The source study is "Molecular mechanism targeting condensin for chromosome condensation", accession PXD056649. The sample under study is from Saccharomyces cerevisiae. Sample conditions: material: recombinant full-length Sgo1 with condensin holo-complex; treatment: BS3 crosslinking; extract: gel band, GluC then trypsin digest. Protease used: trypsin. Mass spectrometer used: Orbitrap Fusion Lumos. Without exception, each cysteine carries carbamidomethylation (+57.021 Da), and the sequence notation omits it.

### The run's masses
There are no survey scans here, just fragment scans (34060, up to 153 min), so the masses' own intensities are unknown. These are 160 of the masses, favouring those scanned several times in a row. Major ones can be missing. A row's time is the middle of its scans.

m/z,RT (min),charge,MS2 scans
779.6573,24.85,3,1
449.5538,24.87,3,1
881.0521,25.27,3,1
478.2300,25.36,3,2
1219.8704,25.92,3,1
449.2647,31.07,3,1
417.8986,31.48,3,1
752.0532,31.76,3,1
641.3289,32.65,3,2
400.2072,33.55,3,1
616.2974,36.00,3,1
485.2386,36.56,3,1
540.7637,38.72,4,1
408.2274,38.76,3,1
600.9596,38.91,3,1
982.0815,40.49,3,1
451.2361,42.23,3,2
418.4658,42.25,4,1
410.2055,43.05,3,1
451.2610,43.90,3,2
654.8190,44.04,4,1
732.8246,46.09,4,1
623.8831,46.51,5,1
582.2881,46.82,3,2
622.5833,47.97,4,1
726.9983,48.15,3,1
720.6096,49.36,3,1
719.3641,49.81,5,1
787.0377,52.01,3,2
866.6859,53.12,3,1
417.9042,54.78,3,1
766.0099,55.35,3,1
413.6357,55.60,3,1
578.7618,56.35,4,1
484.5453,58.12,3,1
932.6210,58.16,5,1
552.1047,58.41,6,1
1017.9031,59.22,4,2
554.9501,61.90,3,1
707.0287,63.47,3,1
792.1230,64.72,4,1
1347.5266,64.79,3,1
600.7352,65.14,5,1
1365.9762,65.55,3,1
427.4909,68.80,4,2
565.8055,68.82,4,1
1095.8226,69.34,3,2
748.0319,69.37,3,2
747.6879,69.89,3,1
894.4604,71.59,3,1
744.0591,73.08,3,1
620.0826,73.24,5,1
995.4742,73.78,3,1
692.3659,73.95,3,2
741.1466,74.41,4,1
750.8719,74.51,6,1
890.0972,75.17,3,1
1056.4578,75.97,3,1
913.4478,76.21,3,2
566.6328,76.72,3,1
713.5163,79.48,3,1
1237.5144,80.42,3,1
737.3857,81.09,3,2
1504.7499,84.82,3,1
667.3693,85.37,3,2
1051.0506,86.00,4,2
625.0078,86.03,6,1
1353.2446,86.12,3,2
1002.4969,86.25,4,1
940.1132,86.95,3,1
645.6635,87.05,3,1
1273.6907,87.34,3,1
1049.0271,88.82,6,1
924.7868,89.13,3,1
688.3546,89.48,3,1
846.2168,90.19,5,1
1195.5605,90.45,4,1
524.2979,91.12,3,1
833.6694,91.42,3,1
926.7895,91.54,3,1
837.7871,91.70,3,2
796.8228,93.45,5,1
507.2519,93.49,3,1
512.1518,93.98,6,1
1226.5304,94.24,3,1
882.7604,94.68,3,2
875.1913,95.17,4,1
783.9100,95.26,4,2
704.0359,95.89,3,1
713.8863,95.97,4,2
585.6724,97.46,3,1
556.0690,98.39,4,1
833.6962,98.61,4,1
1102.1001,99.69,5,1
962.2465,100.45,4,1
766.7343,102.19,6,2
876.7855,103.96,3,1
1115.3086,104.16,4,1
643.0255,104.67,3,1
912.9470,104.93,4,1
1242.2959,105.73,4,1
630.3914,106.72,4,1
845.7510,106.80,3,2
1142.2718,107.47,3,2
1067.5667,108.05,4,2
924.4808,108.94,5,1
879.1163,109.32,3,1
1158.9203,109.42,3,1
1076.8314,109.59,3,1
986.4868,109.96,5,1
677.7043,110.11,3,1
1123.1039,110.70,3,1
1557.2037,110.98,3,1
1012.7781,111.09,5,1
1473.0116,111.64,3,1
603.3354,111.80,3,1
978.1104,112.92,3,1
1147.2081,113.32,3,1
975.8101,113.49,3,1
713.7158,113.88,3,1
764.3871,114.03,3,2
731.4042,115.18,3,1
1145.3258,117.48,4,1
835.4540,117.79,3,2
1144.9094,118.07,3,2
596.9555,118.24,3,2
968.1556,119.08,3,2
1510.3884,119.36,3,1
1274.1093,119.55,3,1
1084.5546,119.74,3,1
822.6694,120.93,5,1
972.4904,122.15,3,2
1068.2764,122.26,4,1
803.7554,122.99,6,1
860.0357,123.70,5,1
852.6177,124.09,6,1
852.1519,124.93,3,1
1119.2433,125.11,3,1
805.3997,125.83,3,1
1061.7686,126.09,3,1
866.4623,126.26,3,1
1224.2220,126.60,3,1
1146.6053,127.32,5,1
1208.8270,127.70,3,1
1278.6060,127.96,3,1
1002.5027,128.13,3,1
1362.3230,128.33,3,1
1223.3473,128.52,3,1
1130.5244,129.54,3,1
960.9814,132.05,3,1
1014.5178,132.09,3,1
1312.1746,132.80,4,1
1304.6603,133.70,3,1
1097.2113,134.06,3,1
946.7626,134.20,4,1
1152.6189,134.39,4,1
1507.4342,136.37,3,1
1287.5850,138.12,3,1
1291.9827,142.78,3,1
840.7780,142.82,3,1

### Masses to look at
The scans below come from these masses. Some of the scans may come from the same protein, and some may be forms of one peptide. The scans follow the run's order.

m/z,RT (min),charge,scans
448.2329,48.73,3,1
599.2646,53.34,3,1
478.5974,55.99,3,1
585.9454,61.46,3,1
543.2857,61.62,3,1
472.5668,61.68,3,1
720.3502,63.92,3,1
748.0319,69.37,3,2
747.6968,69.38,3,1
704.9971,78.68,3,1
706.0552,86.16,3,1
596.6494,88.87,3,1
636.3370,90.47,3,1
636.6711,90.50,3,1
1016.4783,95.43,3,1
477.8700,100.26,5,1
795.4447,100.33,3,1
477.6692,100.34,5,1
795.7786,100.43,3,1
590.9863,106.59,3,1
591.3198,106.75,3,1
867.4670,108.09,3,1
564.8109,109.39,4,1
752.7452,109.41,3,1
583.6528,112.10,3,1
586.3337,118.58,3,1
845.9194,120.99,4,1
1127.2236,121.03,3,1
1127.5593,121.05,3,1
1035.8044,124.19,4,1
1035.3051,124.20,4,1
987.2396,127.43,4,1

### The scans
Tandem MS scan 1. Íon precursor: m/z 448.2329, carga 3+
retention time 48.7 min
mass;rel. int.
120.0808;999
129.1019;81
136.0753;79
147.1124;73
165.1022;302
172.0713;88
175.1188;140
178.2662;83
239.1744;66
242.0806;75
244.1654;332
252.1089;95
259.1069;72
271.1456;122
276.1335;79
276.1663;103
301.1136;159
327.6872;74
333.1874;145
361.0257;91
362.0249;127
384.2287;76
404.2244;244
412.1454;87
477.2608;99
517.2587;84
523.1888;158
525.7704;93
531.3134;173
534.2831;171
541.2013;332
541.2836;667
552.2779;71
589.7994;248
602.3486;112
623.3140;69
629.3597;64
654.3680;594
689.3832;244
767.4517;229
Marked peaks:
imm. F 120.0808
y4 541.2836
y5 654.3680
y10-NH3²⁺ 589.7994
y3 404.2244
y6 767.4517
y9²⁺ 534.2831
internal NGE 301.1136
y1 175.1188
y4²⁺ 271.1456
y2 276.1663
y8²⁺ 477.2608
y9-NH3²⁺ 525.7704
internal NG 172.0713
b2 276.1335
y6²⁺ 384.2287
y5²⁺ 327.6872
b2-NH3 259.1069
Hits: {"FQNGEILHQTR": 0.99}
Source protein: Peroxisomal ATPase PEX1 (PEX1, P24004)

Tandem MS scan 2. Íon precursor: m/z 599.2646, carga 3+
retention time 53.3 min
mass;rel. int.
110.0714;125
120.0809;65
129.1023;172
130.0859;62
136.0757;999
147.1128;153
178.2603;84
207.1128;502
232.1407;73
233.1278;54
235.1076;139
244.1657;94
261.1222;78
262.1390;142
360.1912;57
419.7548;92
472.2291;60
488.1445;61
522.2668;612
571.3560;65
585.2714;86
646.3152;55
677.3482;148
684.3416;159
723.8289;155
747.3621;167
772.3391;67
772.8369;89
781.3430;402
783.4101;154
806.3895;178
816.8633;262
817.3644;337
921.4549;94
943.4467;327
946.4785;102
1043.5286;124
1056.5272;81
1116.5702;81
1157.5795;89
Marked peaks:
imm. Y 136.0757
a2 207.1128
y13²⁺ 781.3430
y14²⁺+i 817.3644
y8 943.4467
y14²⁺ 816.8633
y7 806.3895
y1-H2O 129.1023
y12²⁺ 723.8289
y1 147.1128
y6 677.3482
y2 262.1390
b2 235.1076
imm. H 110.0714
y10 1157.5795
y13-NH3²⁺ 772.8369
y9 1056.5272
y13-H2O²⁺ 772.3391
y1-NH3 130.0859
y8²⁺ 472.2291
Hits: {"YADCETLHETSNLDK": 0.99}
Source protein: Peroxisomal ATPase PEX1 (PEX1, P24004)

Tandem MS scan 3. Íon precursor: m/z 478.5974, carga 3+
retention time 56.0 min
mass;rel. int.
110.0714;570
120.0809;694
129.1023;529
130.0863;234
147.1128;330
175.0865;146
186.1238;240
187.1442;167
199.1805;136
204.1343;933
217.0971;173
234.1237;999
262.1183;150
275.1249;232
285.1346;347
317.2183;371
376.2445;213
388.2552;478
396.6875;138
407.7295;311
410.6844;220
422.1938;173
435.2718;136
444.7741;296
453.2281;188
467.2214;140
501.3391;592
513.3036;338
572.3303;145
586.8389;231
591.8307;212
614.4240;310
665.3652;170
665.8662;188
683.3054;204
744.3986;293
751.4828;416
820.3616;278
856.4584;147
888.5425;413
Marked peaks:
a2 234.1237
y2 204.1343
imm. F 120.0809
y5 501.3391
imm. H 110.0714
y1-H2O 129.1023
y4 388.2552
y7 751.4828
y8 888.5425
y3 317.2183
internal FH 285.1346
y9²⁺ 513.3036
y1 147.1128
y6 614.4240
y8²⁺ 444.7741
b6 820.3616
y2-H2O 186.1238
y1-NH3 130.0863
internal HH 275.1249
y10²⁺ 586.8389
b6²⁺ 410.6844
y7²⁺ 376.2445
b5 683.3054
internal FHH 422.1938
b2 262.1183
internal HIIA 435.2718
Hits: {"NFFHHHIIAIGK": 0.99}
Source protein: Glycerophosphocholine phosphodiesterase GDE1 (GDE1, Q02979)

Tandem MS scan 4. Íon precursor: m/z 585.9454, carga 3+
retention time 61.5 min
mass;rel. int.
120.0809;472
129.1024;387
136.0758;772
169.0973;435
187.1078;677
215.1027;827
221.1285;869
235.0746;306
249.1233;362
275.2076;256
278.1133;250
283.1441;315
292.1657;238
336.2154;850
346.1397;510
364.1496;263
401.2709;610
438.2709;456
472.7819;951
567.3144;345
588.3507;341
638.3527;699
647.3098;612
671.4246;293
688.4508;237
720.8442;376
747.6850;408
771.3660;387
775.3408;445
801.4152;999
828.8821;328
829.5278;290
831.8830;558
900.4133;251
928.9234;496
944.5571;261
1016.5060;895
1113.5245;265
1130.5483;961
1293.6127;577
Marked peaks:
y6 801.4152
y9 1130.5483
y8 1016.5060
internal TF-CO 221.1285
b2 215.1027
imm. Y 136.0758
y5 638.3527
a2 187.1078
y10²⁺ 647.3098
y10 1293.6127
internal DTF-H2O 346.1397
imm. F 120.0809
y3 438.2709
y12²⁺ 771.3660
y1-H2O 129.1024
y11²⁺ 720.8442
internal TF 249.1233
y4 567.3144
y13²⁺ 828.8821
y9-NH3 1113.5245
internal DTF 364.1496
y2 275.2076
internal YN 278.1133
internal YK 292.1657
Hits: {"VDTFYNSQYAEYKK": 0.99}
Source protein: Glycerophosphocholine phosphodiesterase GDE1 (GDE1, Q02979)

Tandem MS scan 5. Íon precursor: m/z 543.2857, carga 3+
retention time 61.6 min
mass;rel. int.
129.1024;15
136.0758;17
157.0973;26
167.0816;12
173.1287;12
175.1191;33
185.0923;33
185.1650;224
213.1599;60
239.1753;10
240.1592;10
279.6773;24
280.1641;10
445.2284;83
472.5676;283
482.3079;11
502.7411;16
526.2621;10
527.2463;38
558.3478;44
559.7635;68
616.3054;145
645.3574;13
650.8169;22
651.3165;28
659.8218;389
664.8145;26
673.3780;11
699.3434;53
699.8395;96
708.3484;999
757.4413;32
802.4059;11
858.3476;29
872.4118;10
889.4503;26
Marked peaks:
y12²⁺ 708.3484
y11²⁺ 659.8218
y12³⁺ 472.5676
a2 185.1650
y10²⁺ 616.3054
y12-NH3²⁺ 699.8395
y7²⁺ 445.2284
y9²⁺ 559.7635
b2 213.1599
y12-H2O²⁺ 699.3434
y4 558.3478
internal PSLND 527.2463
y1 175.1191
internal PS 185.0923
y11-H2O²⁺+i 651.3165
internal PS-CO 157.0973
y7 889.4503
y4²⁺ 279.6773
y11-H2O²⁺ 650.8169
y8²⁺ 502.7411
internal PS-H2O 167.0816
y5 673.3780
Hits: {"VIPSLNDSEDINRR": 0.99}
Source protein: Glycerophosphocholine phosphodiesterase GDE1 (GDE1, Q02979)

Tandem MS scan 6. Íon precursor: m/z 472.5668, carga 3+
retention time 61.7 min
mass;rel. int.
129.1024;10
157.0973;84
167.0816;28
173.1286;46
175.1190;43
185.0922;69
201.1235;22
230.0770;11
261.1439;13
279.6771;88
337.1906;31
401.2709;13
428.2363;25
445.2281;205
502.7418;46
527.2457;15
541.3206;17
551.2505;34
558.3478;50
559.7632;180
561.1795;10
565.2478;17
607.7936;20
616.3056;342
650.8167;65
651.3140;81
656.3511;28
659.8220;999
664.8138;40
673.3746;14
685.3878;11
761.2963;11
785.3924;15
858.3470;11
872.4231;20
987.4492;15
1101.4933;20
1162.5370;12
Relative to scan 5, the neutral mass is about 212.16 Da lighter. The peaks in common include that scan's y4, y4²⁺, y5, y7²⁺, y8²⁺, y9²⁺, y10²⁺ and y11²⁺.
Marked peaks:
y11²⁺ 659.8220
y10²⁺ 616.3056
y7²⁺ 445.2281
y9²⁺ 559.7632
y4²⁺ 279.6771
a2 157.0973
y11-NH3²⁺ 651.3140
b2 185.0922
y11-H2O²⁺ 650.8167
y4 558.3478
internal SL-CO 173.1286
y8²⁺ 502.7418
y1 175.1190
y9-NH3²⁺ 551.2505
y5²⁺ 337.1906
y5-NH3 656.3511
b2-H2O 167.0816
y3-NH3 428.2363
internal SL 201.1235
y10-NH3²⁺ 607.7936
y9-NH3 1101.4933
y7-NH3 872.4231
y4-NH3 541.3206
y8-NH3 987.4492
y6-NH3 785.3924
b5 527.2457
y5 673.3746
b8 858.3470
internal ND 230.0770
Hits: {"PSLNDSEDINRR": 0.99}
Source protein: Glycerophosphocholine phosphodiesterase GDE1 (GDE1, Q02979)

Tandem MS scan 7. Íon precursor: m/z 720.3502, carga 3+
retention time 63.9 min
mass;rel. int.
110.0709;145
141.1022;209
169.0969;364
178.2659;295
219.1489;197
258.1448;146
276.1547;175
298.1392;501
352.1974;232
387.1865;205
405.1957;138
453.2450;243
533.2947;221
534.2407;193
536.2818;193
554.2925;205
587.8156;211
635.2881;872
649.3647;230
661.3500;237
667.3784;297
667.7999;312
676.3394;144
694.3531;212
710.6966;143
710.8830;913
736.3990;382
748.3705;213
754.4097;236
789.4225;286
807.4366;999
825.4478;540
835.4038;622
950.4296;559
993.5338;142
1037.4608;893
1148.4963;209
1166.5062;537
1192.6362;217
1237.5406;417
Marked peaks:
b8-H2O 807.4366
y9 1037.4608
y5 635.2881
y7 835.4038
y8 950.4296
b8 825.4478
y10 1166.5062
internal PAE 298.1392
y11 1237.5406
b7-H2O 736.3990
internal AP 169.0969
y12²⁺ 667.7999
b6 667.3784
b4 453.2450
b7 754.4097
b3 352.1974
b6-H2O 649.3647
y6 748.3705
internal AP-CO 141.1022
y10-H2O 1148.4963
y3-H2O 387.1865
b5 554.2925
y4 534.2407
b5-H2O 536.2818
y2 276.1547
y2-H2O 258.1448
imm. H 110.0709
b10 993.5338
y3 405.1957
Hits: {"TLHTTLSAPAESDSITEEEK": 0.99}
Source protein: Glycerophosphocholine phosphodiesterase GDE1 (GDE1, Q02979)

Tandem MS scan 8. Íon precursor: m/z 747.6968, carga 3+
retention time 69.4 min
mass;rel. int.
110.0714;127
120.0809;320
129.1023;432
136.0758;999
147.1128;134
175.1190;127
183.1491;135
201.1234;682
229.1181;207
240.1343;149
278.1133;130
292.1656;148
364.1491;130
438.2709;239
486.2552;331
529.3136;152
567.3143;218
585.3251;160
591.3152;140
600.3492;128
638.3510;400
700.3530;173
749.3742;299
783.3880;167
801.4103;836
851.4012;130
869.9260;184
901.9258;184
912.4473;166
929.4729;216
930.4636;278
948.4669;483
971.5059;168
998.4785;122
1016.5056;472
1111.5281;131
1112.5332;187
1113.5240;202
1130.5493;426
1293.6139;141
Against scan 4, this peptide measures about 485.25 Da heavier. The peaks in common include scan 4's y3, y4, y5, y8, y9 and y10. Shifted by that mass: that scan's b2 to 700.3530 (b6 here).
Marked peaks:
imm. Y 136.0758
a2 201.1234
b8 948.4669
y8 1016.5056
y1-H2O 129.1023
y9 1130.5493
y5 638.3510
b4 486.2552
imm. F 120.0809
b8-H2O 930.4636
y3 438.2709
y4 567.3143
y7 929.4729
b2 229.1181
y9-NH3 1113.5240
y9-H2O 1112.5332
b6 700.3530
b7-H2O 783.3880
y7-NH3 912.4473
b5 585.3251
internal YK 292.1656
y10 1293.6139
y1 147.1128
b9 1111.5281
internal DTF 364.1491
internal YN 278.1133
Hits: {"DIEKVDTFYNSQYAEYKK": 0.99}
Source protein: Glycerophosphocholine phosphodiesterase GDE1 (GDE1, Q02979)

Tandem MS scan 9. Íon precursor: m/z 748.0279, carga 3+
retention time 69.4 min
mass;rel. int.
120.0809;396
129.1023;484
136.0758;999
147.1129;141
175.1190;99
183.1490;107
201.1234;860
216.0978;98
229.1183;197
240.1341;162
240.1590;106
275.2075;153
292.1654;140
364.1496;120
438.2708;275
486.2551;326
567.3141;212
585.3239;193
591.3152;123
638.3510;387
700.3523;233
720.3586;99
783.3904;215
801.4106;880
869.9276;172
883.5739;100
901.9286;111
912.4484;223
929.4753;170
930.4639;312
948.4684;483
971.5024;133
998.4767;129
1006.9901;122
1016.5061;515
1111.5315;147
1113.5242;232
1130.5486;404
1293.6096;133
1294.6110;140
Marked peaks:
imm. Y 136.0758
a2 201.1234
y8 1016.5061
y1-H2O 129.1023
b8 948.4684
y9 1130.5486
imm. F 120.0809
y5 638.3510
b4 486.2551
b8-H2O 930.4639
y3 438.2708
b6 700.3523
y9-NH3 1113.5242
y7-NH3 912.4484
b7-H2O 783.3904
y4 567.3141
b2 229.1183
b5 585.3239
y7 929.4753
y2 275.2075
b9 1111.5315
y1 147.1129
y10+i 1294.6110
internal YK 292.1654
y10 1293.6096
y16²⁺ 1006.9901
internal DTF 364.1496
internal SQ 216.0978
Hits: {"DIEKVDTFYNSQYAEYKK via the M+1 peak": 0.99}
Source protein: Glycerophosphocholine phosphodiesterase GDE1 (GDE1, Q02979)

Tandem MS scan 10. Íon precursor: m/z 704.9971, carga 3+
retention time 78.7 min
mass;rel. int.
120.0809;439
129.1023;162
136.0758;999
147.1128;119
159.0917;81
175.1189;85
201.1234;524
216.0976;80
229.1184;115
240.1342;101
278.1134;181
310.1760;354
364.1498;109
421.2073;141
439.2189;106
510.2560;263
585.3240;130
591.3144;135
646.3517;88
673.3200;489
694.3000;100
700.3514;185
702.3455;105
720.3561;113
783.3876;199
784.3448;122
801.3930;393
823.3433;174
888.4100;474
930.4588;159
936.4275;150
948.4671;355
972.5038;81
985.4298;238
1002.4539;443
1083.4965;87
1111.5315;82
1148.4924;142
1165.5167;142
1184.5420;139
Compared with scan 8, this peptide measures about 128.10 Da lighter. The peaks in common include that scan's b2, b5, b6, b8, b9 and y1. Shifted by that mass: that scan's y3 to 310.1760 (y2 here), y4 to 439.2189 (y3 here), y5 to 510.2560 (y4 here), y8 to 888.4100 (y7 here), y9 to 1002.4539 (y8 here).
Marked peaks:
imm. Y 136.0758
a2 201.1234
y5 673.3200
y7 888.4100
y8 1002.4539
imm. F 120.0809
b7 801.3930
b8 948.4671
y2 310.1760
y4 510.2560
y8-NH3 985.4298
b7-H2O 783.3876
b6 700.3514
internal YN 278.1134
y1-H2O 129.1023
b8-H2O 930.4588
y9 1165.5167
y9-NH3 1148.4924
y3-H2O 421.2073
b5 585.3240
y6-NH3 784.3448
y1 147.1128
b2 229.1184
internal DTF 364.1498
y3 439.2189
b9 1111.5315
internal SQ 216.0976
Hits: {"DIEKVDTFYNSQYAEYK": 0.99}
Source protein: Glycerophosphocholine phosphodiesterase GDE1 (GDE1, Q02979)

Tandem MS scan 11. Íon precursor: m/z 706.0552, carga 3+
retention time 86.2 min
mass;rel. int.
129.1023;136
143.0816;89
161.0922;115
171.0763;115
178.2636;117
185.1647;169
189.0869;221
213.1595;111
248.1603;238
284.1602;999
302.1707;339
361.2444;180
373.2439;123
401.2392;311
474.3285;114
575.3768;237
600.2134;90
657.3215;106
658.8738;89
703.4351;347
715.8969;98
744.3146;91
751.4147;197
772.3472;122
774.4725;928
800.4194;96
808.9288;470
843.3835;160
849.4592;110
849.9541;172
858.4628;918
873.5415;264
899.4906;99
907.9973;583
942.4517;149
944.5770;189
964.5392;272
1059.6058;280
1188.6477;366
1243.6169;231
Marked peaks:
b3-H2O 284.1602
y7 774.4725
y16²⁺ 858.4628
y17²⁺ 907.9973
y15²⁺ 808.9288
y11 1188.6477
y6 703.4351
b3 302.1707
b4 401.2392
y10 1059.6058
y18²⁺ 964.5392
y8 873.5415
y2 248.1603
y5 575.3768
b12 1243.6169
b2 189.0869
y14²⁺ 751.4147
y9 944.5770
y3 361.2444
y16-NH3²⁺ 849.9541
internal LV-CO 185.1647
y1-H2O 129.1023
a4 373.2439
a2 161.0922
b2-H2O 171.0763
y4 474.3285
internal LV 213.1595
y16-H2O²⁺ 849.4592
y17-NH3²⁺ 899.4906
y13²⁺ 715.8969
b8 800.4194
y12²⁺ 658.8738
Hits: {"STLVVDANKEDAVAQTLLTK": 0.99}
Source protein: Glycerophosphocholine phosphodiesterase GDE1 (GDE1, Q02979)

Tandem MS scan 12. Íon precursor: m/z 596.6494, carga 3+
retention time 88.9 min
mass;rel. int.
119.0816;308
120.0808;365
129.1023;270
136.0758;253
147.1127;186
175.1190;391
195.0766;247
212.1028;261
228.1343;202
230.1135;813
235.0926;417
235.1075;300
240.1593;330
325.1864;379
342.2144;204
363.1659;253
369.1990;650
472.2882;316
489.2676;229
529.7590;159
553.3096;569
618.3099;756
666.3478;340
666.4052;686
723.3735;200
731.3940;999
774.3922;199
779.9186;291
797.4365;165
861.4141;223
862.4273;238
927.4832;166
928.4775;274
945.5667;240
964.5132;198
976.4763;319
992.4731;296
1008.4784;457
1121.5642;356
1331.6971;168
Marked peaks:
b2 230.1135
y8 1008.4784
y2 235.0926
b3-H2O 325.1864
imm. F 120.0808
y9 1121.5642
y11²⁺ 666.3478
y13²⁺ 779.9186
b2-H2O 212.1028
internal LLFD 489.2676
y7 861.4141
y12²⁺ 723.3735
y11 1331.6971
Hits: {"TQINPLLFDKHFVSE": 0.99}
Source protein: Peroxisomal ATPase PEX1 (PEX1, P24004)

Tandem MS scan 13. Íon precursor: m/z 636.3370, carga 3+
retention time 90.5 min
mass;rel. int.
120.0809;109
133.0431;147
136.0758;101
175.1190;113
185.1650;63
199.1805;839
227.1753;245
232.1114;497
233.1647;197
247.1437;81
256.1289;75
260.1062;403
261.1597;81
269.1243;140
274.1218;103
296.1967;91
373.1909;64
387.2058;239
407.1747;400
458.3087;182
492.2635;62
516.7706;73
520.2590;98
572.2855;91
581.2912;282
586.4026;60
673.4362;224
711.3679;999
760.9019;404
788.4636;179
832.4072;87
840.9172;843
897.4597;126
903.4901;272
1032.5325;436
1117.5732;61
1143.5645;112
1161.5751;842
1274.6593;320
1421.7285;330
Marked peaks:
y12²⁺ 711.3679
y14²⁺ 840.9172
y10 1161.5751
a2 199.1805
internal CV-CO 232.1114
y9 1032.5325
y13²⁺ 760.9019
internal CV 260.1062
internal CVF 407.1747
y12 1421.7285
y11 1274.6593
y10²⁺ 581.2912
y8 903.4901
b2 227.1753
b3 387.2058
y6 673.4362
internal FI-CO 233.1647
y4 458.3087
y7 788.4636
imm. C(cam) 133.0431
y15²⁺ 897.4597
y1 175.1190
y10-H2O 1143.5645
imm. F 120.0809
internal IC 274.1218
internal ICVF 520.2590
y10-H2O²⁺ 572.2855
y14-NH3²⁺ 832.4072
internal FI 261.1597
internal VF 247.1437
y9²⁺ 516.7706
internal ICV 373.1909
y5 586.4026
Hits: {"IICVFIEEDDSKGLIR": 0.99}
Source protein: Glycerophosphocholine phosphodiesterase GDE1 (GDE1, Q02979)

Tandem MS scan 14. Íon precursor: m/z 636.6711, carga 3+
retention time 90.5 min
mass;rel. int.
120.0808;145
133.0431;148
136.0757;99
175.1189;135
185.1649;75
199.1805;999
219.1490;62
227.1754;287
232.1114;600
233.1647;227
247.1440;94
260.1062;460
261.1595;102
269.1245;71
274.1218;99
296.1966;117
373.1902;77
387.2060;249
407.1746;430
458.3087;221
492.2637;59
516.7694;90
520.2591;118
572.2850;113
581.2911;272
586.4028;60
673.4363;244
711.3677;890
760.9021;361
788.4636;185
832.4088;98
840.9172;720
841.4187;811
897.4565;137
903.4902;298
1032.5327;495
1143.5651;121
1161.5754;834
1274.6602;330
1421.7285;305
Marked peaks:
a2 199.1805
y12²⁺ 711.3677
y10 1161.5754
y14²⁺+i 841.4187
y14²⁺ 840.9172
internal CV-CO 232.1114
y9 1032.5327
internal CV 260.1062
internal CVF 407.1746
y13²⁺ 760.9021
y11 1274.6602
y12 1421.7285
y8 903.4902
b2 227.1754
y10²⁺ 581.2911
b3 387.2060
y6 673.4363
internal FI-CO 233.1647
y4 458.3087
y7 788.4636
imm. C(cam) 133.0431
imm. F 120.0808
y15²⁺ 897.4565
y1 175.1189
y10-H2O 1143.5651
internal ICVF 520.2591
y10-H2O²⁺ 572.2850
internal FI 261.1595
internal IC 274.1218
y14-NH3²⁺ 832.4088
internal VF 247.1440
y9²⁺ 516.7694
internal ICV 373.1902
internal VF-CO 219.1490
y5 586.4028
Hits: {"IICVFIEEDDSKGLIR via the M+1 peak": 0.99}
Source protein: Glycerophosphocholine phosphodiesterase GDE1 (GDE1, Q02979)

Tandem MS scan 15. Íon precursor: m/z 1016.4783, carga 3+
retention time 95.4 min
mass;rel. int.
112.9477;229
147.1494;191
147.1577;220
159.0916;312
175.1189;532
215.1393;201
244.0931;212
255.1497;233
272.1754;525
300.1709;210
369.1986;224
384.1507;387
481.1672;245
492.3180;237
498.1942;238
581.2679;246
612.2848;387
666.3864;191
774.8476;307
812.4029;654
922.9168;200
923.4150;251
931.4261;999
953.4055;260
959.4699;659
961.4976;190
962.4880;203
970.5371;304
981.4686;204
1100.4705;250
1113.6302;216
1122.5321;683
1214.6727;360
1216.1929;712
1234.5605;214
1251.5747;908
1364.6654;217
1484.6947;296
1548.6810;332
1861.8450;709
Marked peaks:
y16²⁺ 931.4261
y10 1251.5747
y16 1861.8450
y9 1122.5321
y8 959.4699
y7 812.4029
y1 175.1189
a2 272.1754
y5 612.2848
internal PGND 384.1507
imm. W 159.0916
y16-NH3²⁺+i 923.4150
internal PGNDN 498.1942
y3 369.1986
y11 1364.6654
internal DQ 244.0931
b2 300.1709
y16-NH3²⁺ 922.9168
Hits: {"WLSAADQSEVVPGNDNIEYFSINEHGR": 0.90}
Source protein: Peroxisomal ATPase PEX1 (PEX1, P24004)

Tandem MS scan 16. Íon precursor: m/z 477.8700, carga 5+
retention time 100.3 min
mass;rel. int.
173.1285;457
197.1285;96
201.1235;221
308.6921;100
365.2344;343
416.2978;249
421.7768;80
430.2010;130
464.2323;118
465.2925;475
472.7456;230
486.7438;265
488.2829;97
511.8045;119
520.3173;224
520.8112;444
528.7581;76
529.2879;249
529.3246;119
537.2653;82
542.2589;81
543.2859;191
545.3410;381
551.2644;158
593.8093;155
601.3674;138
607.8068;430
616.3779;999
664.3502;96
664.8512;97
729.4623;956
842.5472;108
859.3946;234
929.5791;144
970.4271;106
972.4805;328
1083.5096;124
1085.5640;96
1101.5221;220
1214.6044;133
Marked peaks:
y5 616.3779
y6 729.4623
y8²⁺ 465.2925
a2 173.1285
y9-NH3²⁺ 520.8112
b10²⁺ 607.8068
y4 545.3410
y6²⁺ 365.2344
b8 972.4805
b8²⁺ 486.7438
y3 416.2978
b7 859.3946
y9-H2O²⁺ 520.3173
b2 201.1235
b9²⁺ 543.2859
y8 929.5791
b10 1214.6044
b7²⁺ 430.2010
y9²⁺ 529.3246
y7 842.5472
y5²⁺ 308.6921
b11²⁺+i 664.8512
b11²⁺ 664.3502
b9 1085.5640
y7²⁺ 421.7768
Hits: {"LSYHKDDLIEIQSILAELRK via the M+1 peak": 0.99}
Source protein: Glycerophosphocholine phosphodiesterase GDE1 (GDE1, Q02979)

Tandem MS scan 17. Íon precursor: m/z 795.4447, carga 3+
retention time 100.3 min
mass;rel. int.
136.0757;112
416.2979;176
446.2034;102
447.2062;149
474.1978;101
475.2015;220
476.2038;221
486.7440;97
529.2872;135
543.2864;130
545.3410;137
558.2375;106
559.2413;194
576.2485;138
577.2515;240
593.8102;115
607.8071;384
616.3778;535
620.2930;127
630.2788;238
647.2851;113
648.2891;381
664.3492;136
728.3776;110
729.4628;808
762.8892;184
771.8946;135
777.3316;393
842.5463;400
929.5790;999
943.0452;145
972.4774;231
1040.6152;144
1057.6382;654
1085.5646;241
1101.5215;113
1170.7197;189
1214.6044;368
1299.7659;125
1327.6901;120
Marked peaks:
y8 929.5790
y6 729.4628
y9 1057.6382
y5 616.3778
y7 842.5463
b10²⁺ 607.8071
b10 1214.6044
b9 1085.5646
b8 972.4774
y10 1170.7197
b13-H2O²⁺ 762.8892
y3 416.2979
y9-NH3 1040.6152
y4 545.3410
b11²⁺ 664.3492
b13²⁺ 771.8946
b9²⁺ 543.2864
y11 1299.7659
b11 1327.6901
imm. Y 136.0757
b12²⁺ 728.3776
b8²⁺ 486.7440
Hits: {"LSYHKDDLIEIQSILAELRK": 0.99}
Source protein: Glycerophosphocholine phosphodiesterase GDE1 (GDE1, Q02979)

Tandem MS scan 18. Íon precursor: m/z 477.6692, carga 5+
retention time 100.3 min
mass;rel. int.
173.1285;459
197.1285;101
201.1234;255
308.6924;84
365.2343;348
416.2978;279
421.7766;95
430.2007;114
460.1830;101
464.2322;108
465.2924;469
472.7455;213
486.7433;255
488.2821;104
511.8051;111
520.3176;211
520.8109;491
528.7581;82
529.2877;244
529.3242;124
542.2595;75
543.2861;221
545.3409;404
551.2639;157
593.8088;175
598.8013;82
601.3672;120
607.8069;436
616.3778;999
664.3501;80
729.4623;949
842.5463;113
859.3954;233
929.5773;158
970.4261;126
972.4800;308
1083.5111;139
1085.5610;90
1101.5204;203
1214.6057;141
The same neutral mass as scan 17, in a different charge state and at about the same time. Recurring here: that scan's b10²⁺, b11²⁺, y3, y4, y5, y6, y7 and y8.
Marked peaks:
y5 616.3778
y6 729.4623
y9-NH3²⁺ 520.8109
y8²⁺ 465.2924
a2 173.1285
b10²⁺ 607.8069
y4 545.3409
y6²⁺ 365.2343
b8 972.4800
y3 416.2978
b2 201.1234
b8²⁺ 486.7433
b7 859.3954
b9²⁺ 543.2861
y9-H2O²⁺ 520.3176
y8 929.5773
b10 1214.6057
y9²⁺ 529.3242
b7²⁺ 430.2007
y7 842.5463
y7²⁺ 421.7766
b9 1085.5610
y5²⁺ 308.6924
b10-H2O²⁺ 598.8013
b11²⁺ 664.3501
Hits: {"LSYHKDDLIEIQSILAELRK": 0.99}
Source protein: Glycerophosphocholine phosphodiesterase GDE1 (GDE1, Q02979)

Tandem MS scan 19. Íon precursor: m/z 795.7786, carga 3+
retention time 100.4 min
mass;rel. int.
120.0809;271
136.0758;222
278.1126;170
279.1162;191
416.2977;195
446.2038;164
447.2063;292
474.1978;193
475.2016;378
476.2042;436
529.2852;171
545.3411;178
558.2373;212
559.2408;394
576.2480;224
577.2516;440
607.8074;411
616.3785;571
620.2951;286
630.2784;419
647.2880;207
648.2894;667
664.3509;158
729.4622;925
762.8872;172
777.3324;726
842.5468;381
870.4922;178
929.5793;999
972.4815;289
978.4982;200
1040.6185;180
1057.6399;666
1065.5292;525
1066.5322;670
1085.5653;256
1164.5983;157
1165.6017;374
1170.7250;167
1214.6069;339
Marked peaks:
y8 929.5793
y6 729.4622
y9 1057.6399
y5 616.3785
b10²⁺ 607.8074
y7 842.5468
b10 1214.6069
b8 972.4815
b9 1085.5653
imm. Y 136.0758
y3 416.2977
y9-NH3 1040.6185
y4 545.3411
b13-H2O²⁺ 762.8872
y10 1170.7250
b11²⁺ 664.3509
Hits: {"LSYHKDDLIEIQSILAELRK via the M+1 peak": 0.99}
Source protein: Glycerophosphocholine phosphodiesterase GDE1 (GDE1, Q02979)

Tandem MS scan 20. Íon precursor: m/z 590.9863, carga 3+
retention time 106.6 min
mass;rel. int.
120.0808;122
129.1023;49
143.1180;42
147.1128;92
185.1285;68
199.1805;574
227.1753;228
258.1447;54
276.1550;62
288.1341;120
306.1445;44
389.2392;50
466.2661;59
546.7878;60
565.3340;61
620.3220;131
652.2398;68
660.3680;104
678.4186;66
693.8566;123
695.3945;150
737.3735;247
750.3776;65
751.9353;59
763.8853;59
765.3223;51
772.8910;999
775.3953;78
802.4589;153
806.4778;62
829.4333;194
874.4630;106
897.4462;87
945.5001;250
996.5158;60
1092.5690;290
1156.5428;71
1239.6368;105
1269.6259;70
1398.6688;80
Marked peaks:
y13²⁺ 772.8910
a2 199.1805
y9 1092.5690
y8 945.5001
y12²⁺ 737.3735
b2 227.1753
y14²⁺ 829.4333
y10²⁺ 620.3220
y11²⁺ 693.8566
imm. F 120.0808
internal ASF-H2O 288.1341
y7 874.4630
y10 1239.6368
y5 660.3680
y1 147.1128
y6 775.3953
internal LA 185.1285
y2 276.1550
y9²⁺ 546.7878
y13-H2O²⁺ 763.8853
y2-H2O 258.1447
y3 389.2392
y1-H2O 129.1023
internal ASF 306.1445
Hits: {"LLASFFFAVDRDIEK": 0.99}
Source protein: Glycerophosphocholine phosphodiesterase GDE1 (GDE1, Q02979)

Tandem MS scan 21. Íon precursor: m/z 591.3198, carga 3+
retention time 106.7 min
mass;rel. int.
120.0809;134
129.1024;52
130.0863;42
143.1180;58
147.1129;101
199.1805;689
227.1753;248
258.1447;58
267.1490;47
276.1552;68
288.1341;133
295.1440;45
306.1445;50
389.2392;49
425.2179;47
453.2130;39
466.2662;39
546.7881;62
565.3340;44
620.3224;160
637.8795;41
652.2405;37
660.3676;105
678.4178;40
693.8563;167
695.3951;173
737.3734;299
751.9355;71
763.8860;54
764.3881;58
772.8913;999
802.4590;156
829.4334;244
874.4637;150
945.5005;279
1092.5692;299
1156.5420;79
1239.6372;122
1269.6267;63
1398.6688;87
Marked peaks:
y13²⁺ 772.8913
a2 199.1805
y12²⁺ 737.3734
y9 1092.5692
y8 945.5005
b2 227.1753
y14²⁺ 829.4334
y11²⁺ 693.8563
y10²⁺ 620.3224
y7 874.4637
imm. F 120.0809
internal ASF-H2O 288.1341
y10 1239.6372
y5 660.3676
y1 147.1129
y2 276.1552
y9²⁺ 546.7881
y2-H2O 258.1447
y13-H2O²⁺+i 764.3881
y13-H2O²⁺ 763.8860
y1-H2O 129.1024
internal ASF 306.1445
y3 389.2392
internal FF-CO 267.1490
internal FF 295.1440
y1-NH3 130.0863
internal ASFF 453.2130
Hits: {"LLASFFFAVDRDIEK via the M+1 peak": 0.99}
Source protein: Glycerophosphocholine phosphodiesterase GDE1 (GDE1, Q02979)

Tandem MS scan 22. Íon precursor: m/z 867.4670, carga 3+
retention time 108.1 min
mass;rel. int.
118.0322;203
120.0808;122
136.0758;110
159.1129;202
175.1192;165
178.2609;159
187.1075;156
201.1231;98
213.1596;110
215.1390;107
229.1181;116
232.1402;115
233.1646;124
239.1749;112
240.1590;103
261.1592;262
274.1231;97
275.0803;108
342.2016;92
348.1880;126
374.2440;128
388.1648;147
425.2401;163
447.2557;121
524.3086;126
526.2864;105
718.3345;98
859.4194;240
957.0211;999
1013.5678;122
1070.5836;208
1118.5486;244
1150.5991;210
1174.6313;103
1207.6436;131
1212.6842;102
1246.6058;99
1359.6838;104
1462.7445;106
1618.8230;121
Marked peaks:
y17²⁺ 957.0211
y20²⁺ 1150.5991
y19²⁺ 1070.5836
a2 159.1129
b2 187.1075
internal ICN 388.1648
y3 348.1880
y18²⁺ 1013.5678
y4 447.2557
internal LDI 342.2016
Hits: {"SVICNIPTESERLDILQAIVNSK via the M+1 peak": 0.90}
Source protein: Peroxisomal ATPase PEX1 (PEX1, P24004)

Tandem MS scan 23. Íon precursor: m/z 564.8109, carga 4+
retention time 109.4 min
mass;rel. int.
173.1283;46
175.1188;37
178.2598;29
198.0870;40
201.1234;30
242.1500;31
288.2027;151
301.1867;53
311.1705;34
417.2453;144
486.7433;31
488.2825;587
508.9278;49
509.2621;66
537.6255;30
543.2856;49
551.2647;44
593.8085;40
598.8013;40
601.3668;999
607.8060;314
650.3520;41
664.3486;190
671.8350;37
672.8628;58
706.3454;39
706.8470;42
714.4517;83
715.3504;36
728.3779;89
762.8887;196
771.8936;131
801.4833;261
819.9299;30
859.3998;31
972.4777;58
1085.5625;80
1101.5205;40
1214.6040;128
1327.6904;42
Compared with scan 18, the neutral mass is about 128.10 Da lighter. The peaks in common include that scan's b7, b8, b8²⁺, b9, b9²⁺, b10, b10²⁺ and b11²⁺. Moved by the same mass, divided by the ion's charge: scan 18's y3 to 288.2027 (y2 here), y4 to 417.2453 (y3 here), y5 to 488.2825 (y4 here), y6 to 601.3668 (y5 here), y6²⁺ to 301.1867 (y5²⁺ here).
Marked peaks:
y5 601.3668
y4 488.2825
b10²⁺ 607.8060
y7 801.4833
b13-H2O²⁺ 762.8887
b11²⁺ 664.3486
y2 288.2027
y3 417.2453
b13²⁺ 771.8936
b10 1214.6040
b12²⁺ 728.3779
y6 714.4517
b9 1085.5625
b8 972.4777
y5²⁺ 301.1867
b9²⁺ 543.2856
a2 173.1283
b11 1327.6904
b10-H2O²⁺ 598.8013
y1 175.1188
b7 859.3998
b8²⁺ 486.7433
internal IQ 242.1500
b2 201.1234
b14-NH3²⁺ 819.9299
Hits: {"LSYHKDDLIEIQSILAELR": 0.99}
Source protein: Glycerophosphocholine phosphodiesterase GDE1 (GDE1, Q02979)

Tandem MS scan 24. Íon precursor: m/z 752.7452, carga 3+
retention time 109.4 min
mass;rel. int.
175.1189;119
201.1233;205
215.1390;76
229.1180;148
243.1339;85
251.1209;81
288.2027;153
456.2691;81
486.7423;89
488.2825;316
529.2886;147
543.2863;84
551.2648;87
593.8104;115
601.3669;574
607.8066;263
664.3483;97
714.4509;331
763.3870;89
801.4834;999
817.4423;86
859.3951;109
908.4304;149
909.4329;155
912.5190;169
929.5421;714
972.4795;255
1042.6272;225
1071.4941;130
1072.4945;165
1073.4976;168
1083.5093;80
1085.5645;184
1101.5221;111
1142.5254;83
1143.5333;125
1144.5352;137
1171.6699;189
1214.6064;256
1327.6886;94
The same neutral mass as scan 23, at another charge and at about the same time. Recurring here: that scan's b11, b11²⁺, y1, y2, y4, y5, y6 and y7.
Marked peaks:
y7 801.4834
y8 929.5421
y5 601.3669
y6 714.4509
y4 488.2825
b10²⁺ 607.8066
b10 1214.6064
b8 972.4795
y9 1042.6272
b2 201.1233
y10 1171.6699
b9 1085.5645
y8-NH3 912.5190
y2 288.2027
internal DL 229.1180
y1 175.1189
b7 859.3951
b11²⁺ 664.3483
b11 1327.6886
b13-NH3²⁺ 763.3870
b8²⁺ 486.7423
internal IE 243.1339
b9²⁺ 543.2863
y8-H2O²⁺ 456.2691
internal IE-CO 215.1390
Hits: {"LSYHKDDLIEIQSILAELR": 0.99}
Source protein: Glycerophosphocholine phosphodiesterase GDE1 (GDE1, Q02979)

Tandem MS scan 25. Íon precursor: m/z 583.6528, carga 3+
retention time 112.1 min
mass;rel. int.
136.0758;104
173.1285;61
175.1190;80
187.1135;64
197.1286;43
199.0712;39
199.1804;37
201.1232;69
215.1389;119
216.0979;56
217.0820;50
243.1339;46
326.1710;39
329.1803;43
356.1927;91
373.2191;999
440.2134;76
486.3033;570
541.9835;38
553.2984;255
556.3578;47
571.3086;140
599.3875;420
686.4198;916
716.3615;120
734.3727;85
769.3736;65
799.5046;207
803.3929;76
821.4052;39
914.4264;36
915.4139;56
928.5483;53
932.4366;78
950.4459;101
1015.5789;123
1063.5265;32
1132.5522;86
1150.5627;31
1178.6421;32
Marked peaks:
y3 373.2191
y6 686.4198
y4 486.3033
y5 599.3875
b5-H2O 553.2984
y7 799.5046
b5 571.3086
y9 1015.5789
b6-H2O 716.3615
a2 215.1389
imm. Y 136.0758
b8 950.4459
y3-NH3 356.1927
b10-H2O 1132.5522
b6 734.3727
y1 175.1190
b8-H2O 932.4366
b4-H2O 440.2134
b7-H2O 803.3929
internal LS 201.1232
y3²⁺ 187.1135
internal LS-CO 173.1285
internal TN 216.0979
y8 928.5483
internal SE 217.0820
b2 243.1339
internal LTN 329.1803
internal SE-H2O 199.0712
b7 821.4052
b3-H2O 326.1710
b9 1063.5265
y10 1178.6421
b10 1150.5627
Hits: {"ELTNLYSELSLIPTR": 0.99}
Source protein: Glycerophosphocholine phosphodiesterase GDE1 (GDE1, Q02979)

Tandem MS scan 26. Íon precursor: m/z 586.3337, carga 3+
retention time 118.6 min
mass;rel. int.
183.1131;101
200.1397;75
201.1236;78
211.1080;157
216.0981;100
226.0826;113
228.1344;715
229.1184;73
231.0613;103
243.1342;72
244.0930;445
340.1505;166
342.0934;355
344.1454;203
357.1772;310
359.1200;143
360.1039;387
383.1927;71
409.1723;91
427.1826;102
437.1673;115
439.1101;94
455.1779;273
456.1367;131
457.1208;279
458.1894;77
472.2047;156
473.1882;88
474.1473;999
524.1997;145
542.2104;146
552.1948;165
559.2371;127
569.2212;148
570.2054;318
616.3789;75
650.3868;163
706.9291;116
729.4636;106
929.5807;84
Marked peaks:
b3 344.1454
y11²⁺ 650.3868
y12²⁺ 706.9291
y6 729.4636
b2 231.0613
y8 929.5807
y3-NH3²⁺ 200.1397
y5 616.3789
Hits: {"DDLIEIQSILAELRK via the M+1 peak": 0.90}
Source protein: Glycerophosphocholine phosphodiesterase GDE1 (GDE1, Q02979)

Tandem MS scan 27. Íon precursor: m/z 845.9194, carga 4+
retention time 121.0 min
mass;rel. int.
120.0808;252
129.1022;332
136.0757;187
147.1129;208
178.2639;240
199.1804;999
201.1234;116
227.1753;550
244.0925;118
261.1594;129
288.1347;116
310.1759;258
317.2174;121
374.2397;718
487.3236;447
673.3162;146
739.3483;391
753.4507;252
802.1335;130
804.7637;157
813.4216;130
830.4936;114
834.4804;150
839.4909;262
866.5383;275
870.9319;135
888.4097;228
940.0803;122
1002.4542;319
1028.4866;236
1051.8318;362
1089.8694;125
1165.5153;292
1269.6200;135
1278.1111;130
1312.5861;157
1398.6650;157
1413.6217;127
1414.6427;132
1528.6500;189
Marked peaks:
a2 199.1804
b2 227.1753
y26³⁺ 1051.8318
y1-H2O 129.1022
y8 1002.4542
y9 1165.5153
y2 310.1759
imm. F 120.0808
y7 888.4097
y1 147.1129
y12 1528.6500
imm. Y 136.0757
y10 1312.5861
y5 673.3162
y11 1413.6217
Hits: {"LLASFFFAVDRDIEKVDTFYNSQYAEYK via the M+1 peak": 0.90}
Source protein: Glycerophosphocholine phosphodiesterase GDE1 (GDE1, Q02979)

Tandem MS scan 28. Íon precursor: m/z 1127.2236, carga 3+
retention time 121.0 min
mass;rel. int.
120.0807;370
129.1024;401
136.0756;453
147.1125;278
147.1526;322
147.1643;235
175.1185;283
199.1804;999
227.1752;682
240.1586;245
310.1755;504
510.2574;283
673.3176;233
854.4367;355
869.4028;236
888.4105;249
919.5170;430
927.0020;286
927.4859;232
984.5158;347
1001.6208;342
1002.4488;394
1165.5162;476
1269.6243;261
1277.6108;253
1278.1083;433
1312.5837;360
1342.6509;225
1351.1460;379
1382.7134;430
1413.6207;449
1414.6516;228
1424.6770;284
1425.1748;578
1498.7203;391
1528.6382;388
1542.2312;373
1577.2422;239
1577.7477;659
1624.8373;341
Compared with scan 10, the neutral mass is about 1266.68 Da heavier. The peaks in common include that scan's y1, y2, y4, y5, y7, y8 and y9.
Marked peaks:
a2 199.1804
b2 227.1752
y26²⁺+i 1577.7477
y23²⁺+i 1425.1748
y2 310.1755
y9 1165.5162
imm. Y 136.0756
y11 1413.6207
y21²⁺+i 1278.1083
b12 1382.7134
y1-H2O 129.1024
y8 1002.4488
y22²⁺ 1351.1460
imm. F 120.0807
y10 1312.5837
b14 1624.8373
y23²⁺ 1424.6770
y4 510.2574
y1 147.1125
y21²⁺ 1277.6108
y7 888.4105
y26²⁺ 1577.2422
y14-H2O²⁺ 869.4028
y5 673.3176
Hits: {"LLASFFFAVDRDIEKVDTFYNSQYAEYK": 0.99}
Source protein: Glycerophosphocholine phosphodiesterase GDE1 (GDE1, Q02979)

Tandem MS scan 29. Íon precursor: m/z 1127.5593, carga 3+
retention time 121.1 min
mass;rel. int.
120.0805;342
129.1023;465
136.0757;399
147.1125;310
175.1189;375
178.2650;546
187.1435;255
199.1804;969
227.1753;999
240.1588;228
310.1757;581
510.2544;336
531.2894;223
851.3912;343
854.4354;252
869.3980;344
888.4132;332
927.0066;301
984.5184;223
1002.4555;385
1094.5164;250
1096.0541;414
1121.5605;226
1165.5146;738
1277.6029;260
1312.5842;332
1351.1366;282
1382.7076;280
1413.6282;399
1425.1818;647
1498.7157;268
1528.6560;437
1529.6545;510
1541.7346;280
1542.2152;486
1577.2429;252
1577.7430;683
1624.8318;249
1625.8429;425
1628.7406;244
Marked peaks:
b2 227.1753
a2 199.1804
y9 1165.5146
y26²⁺+i 1577.7430
y2 310.1757
y12+i 1529.6545
y1-H2O 129.1023
y12 1528.6560
b14+i 1625.8429
imm. Y 136.0757
y11 1413.6282
y8 1002.4555
imm. F 120.0805
y4 510.2544
y7 888.4132
y10 1312.5842
y1 147.1125
y22²⁺ 1351.1366
b12 1382.7076
y25²⁺ 1541.7346
y21²⁺ 1277.6029
y26²⁺ 1577.2429
b14 1624.8318
Hits: {"LLASFFFAVDRDIEKVDTFYNSQYAEYK via the M+1 peak": 0.99}
Source protein: Glycerophosphocholine phosphodiesterase GDE1 (GDE1, Q02979)

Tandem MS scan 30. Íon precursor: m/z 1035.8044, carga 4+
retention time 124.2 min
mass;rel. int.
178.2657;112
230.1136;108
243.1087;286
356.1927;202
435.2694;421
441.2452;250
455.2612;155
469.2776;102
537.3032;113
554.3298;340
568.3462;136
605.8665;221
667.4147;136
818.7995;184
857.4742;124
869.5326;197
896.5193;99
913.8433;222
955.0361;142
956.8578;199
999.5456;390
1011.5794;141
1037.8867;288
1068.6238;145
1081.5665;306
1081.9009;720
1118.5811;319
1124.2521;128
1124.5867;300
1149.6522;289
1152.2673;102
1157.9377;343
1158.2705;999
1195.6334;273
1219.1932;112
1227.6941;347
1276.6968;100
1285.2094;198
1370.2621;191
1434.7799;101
Marked peaks:
y33³⁺+i 1158.2705
y31³⁺+i 1081.9009
y8²⁺ 435.2694
y29³⁺ 999.5456
y23²⁺ 1227.6941
y33³⁺ 1157.9377
b5 554.3298
y31³⁺ 1081.5665
b10-H2O 1124.5867
y21²⁺ 1149.6522
y30³⁺ 1037.8867
internal NQ 243.1087
y34³⁺ 1195.6334
b4 441.2452
y26³⁺ 913.8433
y11²⁺ 605.8665
internal NQL 356.1927
y27³⁺ 956.8578
y24²⁺ 1285.2094
y8 869.5326
y26²⁺ 1370.2621
y23³⁺ 818.7995
internal VNQL 455.2612
y18²⁺ 955.0361
y19²⁺ 1011.5794
b6 667.4147
y32³⁺ 1124.2521
b5-NH3 537.3032
y23-NH3²⁺ 1219.1932
internal TQ 230.1136
internal NQLL 469.2776
y27²⁺ 1434.7799
y24-NH3²⁺ 1276.6968
b8 896.5193
Hits: {"VVNQLLTQMDGAEGLDGVYILAATSRPDLIDSALLRPGR via the M+2 peak": 0.90}
Source protein: Peroxisomal ATPase PEX1 (PEX1, P24004)

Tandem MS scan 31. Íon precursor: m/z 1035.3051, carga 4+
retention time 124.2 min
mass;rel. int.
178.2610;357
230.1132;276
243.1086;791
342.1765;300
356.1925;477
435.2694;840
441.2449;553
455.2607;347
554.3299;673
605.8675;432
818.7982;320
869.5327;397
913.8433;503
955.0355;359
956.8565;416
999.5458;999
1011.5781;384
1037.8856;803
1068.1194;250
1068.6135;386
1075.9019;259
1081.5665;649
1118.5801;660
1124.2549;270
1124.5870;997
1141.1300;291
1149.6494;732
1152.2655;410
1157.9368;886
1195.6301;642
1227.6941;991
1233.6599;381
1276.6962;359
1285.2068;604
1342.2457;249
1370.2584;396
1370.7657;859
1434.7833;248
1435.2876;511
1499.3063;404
Marked peaks:
y29³⁺ 999.5458
b10-H2O 1124.5870
y23²⁺ 1227.6941
y33³⁺ 1157.9368
y26²⁺+i 1370.7657
y8²⁺ 435.2694
y30³⁺ 1037.8856
internal NQ 243.1086
y21²⁺ 1149.6494
b5 554.3299
y31³⁺ 1081.5665
y34³⁺ 1195.6301
y24²⁺ 1285.2068
b4 441.2449
y27²⁺+i 1435.2876
y26³⁺ 913.8433
internal NQL 356.1925
y11²⁺ 605.8675
y27³⁺ 956.8565
y8 869.5327
y26²⁺ 1370.2584
y20²⁺+i 1068.6135
y19²⁺ 1011.5781
y18²⁺ 955.0355
y24-NH3²⁺ 1276.6962
internal VNQL 455.2607
y23³⁺ 818.7982
internal VNQ 342.1765
y21-NH3²⁺ 1141.1300
internal TQ 230.1132
y32³⁺ 1124.2549
y20²⁺ 1068.1194
y27²⁺ 1434.7833
Hits: {"VVNQLLTQMDGAEGLDGVYILAATSRPDLIDSALLRPGR": 0.90}
Source protein: Peroxisomal ATPase PEX1 (PEX1, P24004)

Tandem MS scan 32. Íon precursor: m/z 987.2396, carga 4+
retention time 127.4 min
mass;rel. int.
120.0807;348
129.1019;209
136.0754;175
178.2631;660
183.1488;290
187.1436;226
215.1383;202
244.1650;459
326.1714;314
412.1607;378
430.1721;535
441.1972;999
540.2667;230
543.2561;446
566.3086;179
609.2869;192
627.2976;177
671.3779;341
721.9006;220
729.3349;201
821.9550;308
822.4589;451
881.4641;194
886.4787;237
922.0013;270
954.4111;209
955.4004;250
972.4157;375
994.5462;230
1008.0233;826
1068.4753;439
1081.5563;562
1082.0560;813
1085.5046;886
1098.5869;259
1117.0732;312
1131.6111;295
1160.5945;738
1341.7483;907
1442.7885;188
Marked peaks:
internal PIDD 441.1972
y12 1341.7483
b8 1085.5046
y19²⁺ 1008.0233
y20²⁺+i 1082.0560
y22²⁺ 1160.5945
y20²⁺ 1081.5563
b3 430.1721
y2 244.1650
y15²⁺+i 822.4589
b4 543.2561
b8-NH3 1068.4753
b3-H2O 412.1607
b7 972.4157
imm. F 120.0807
y12²⁺ 671.3779
internal PID 326.1714
y21²⁺ 1117.0732
y15²⁺ 821.9550
y10 1131.6111
y17²⁺ 922.0013
b7-NH3 955.4004
y16²⁺ 886.4787
internal PIDDV 540.2667
y9 994.5462
internal LT-CO 187.1436
y13²⁺ 721.9006
b7-H2O 954.4111
y1-H2O 129.1019
internal LT 215.1383
b5 729.3349
y8 881.4641
y13 1442.7885
y10²⁺ 566.3086
internal PIDDVS 627.2976
Hits: {"EWNIWNEIPIDDVSAFGDAESLTPLHLCVLGAHPK via the M+2 peak": 0.99}
Source protein: Glycerophosphocholine phosphodiesterase GDE1 (GDE1, Q02979)

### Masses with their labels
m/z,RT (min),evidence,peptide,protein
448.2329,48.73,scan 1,FQNGEILHQTR,PEX1
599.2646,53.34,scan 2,YADCETLHETSNLDK,PEX1
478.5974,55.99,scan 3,NFFHHHIIAIGK,GDE1
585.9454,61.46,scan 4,VDTFYNSQYAEYKK,GDE1
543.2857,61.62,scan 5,VIPSLNDSEDINRR,GDE1
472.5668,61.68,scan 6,PSLNDSEDINRR,GDE1
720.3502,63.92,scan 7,TLHTTLSAPAESDSITEEEK,GDE1
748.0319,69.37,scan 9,DIEKVDTFYNSQYAEYKK via the M+1 peak,GDE1
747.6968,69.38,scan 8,DIEKVDTFYNSQYAEYKK,GDE1
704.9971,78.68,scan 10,DIEKVDTFYNSQYAEYK,GDE1
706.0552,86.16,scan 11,STLVVDANKEDAVAQTLLTK,GDE1
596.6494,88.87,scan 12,TQINPLLFDKHFVSE,PEX1
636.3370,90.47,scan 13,IICVFIEEDDSKGLIR,GDE1
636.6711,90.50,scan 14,IICVFIEEDDSKGLIR via the M+1 peak,GDE1
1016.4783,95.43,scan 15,WLSAADQSEVVPGNDNIEYFSINEHGR,PEX1
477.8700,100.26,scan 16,LSYHKDDLIEIQSILAELRK via the M+1 peak,GDE1
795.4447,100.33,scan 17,LSYHKDDLIEIQSILAELRK,GDE1
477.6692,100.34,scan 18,LSYHKDDLIEIQSILAELRK,GDE1
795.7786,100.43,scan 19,LSYHKDDLIEIQSILAELRK via the M+1 peak,GDE1
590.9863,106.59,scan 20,LLASFFFAVDRDIEK,GDE1
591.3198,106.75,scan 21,LLASFFFAVDRDIEK via the M+1 peak,GDE1
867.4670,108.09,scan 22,SVICNIPTESERLDILQAIVNSK via the M+1 peak,PEX1
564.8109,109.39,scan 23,LSYHKDDLIEIQSILAELR,GDE1
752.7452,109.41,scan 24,LSYHKDDLIEIQSILAELR,GDE1
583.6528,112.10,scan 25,ELTNLYSELSLIPTR,GDE1
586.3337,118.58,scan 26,DDLIEIQSILAELRK via the M+1 peak,GDE1
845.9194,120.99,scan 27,LLASFFFAVDRDIEKVDTFYNSQYAEYK via the M+1 peak,GDE1
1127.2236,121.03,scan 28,LLASFFFAVDRDIEKVDTFYNSQYAEYK,GDE1
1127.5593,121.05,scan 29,LLASFFFAVDRDIEKVDTFYNSQYAEYK via the M+1 peak,GDE1
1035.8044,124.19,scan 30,VVNQLLTQMDGAEGLDGVYILAATSRPDLIDSALLRPGR via the M+2 peak,PEX1
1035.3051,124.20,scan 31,VVNQLLTQMDGAEGLDGVYILAATSRPDLIDSALLRPGR,PEX1
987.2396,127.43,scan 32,EWNIWNEIPIDDVSAFGDAESLTPLHLCVLGAHPK via the M+2 peak,GDE1

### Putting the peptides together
- Scans 1, 2, 12, 15, 22, 30 and 31: 6 peptides of Peroxisomal ATPase PEX1 (PEX1, P24004). These scans cover residues 130-140, 488-502, 582-596, 817-855, 859-881 and 928-954 of its 1043 residues.
- Scans 3, 4, 5, 6, 7, 8, 9, 10, 11, 13, 14, 16, 17, 18, 19, 20, 21, 23, 24, 25, 26, 27, 28, 29 and 32: 16 peptides of Glycerophosphocholine phosphodiesterase GDE1 (GDE1, Q02979). These scans cover residues 76-104, 120-139, 157-176, 270-300, 324-349, 381-400 and 453-487 of its 1223 residues.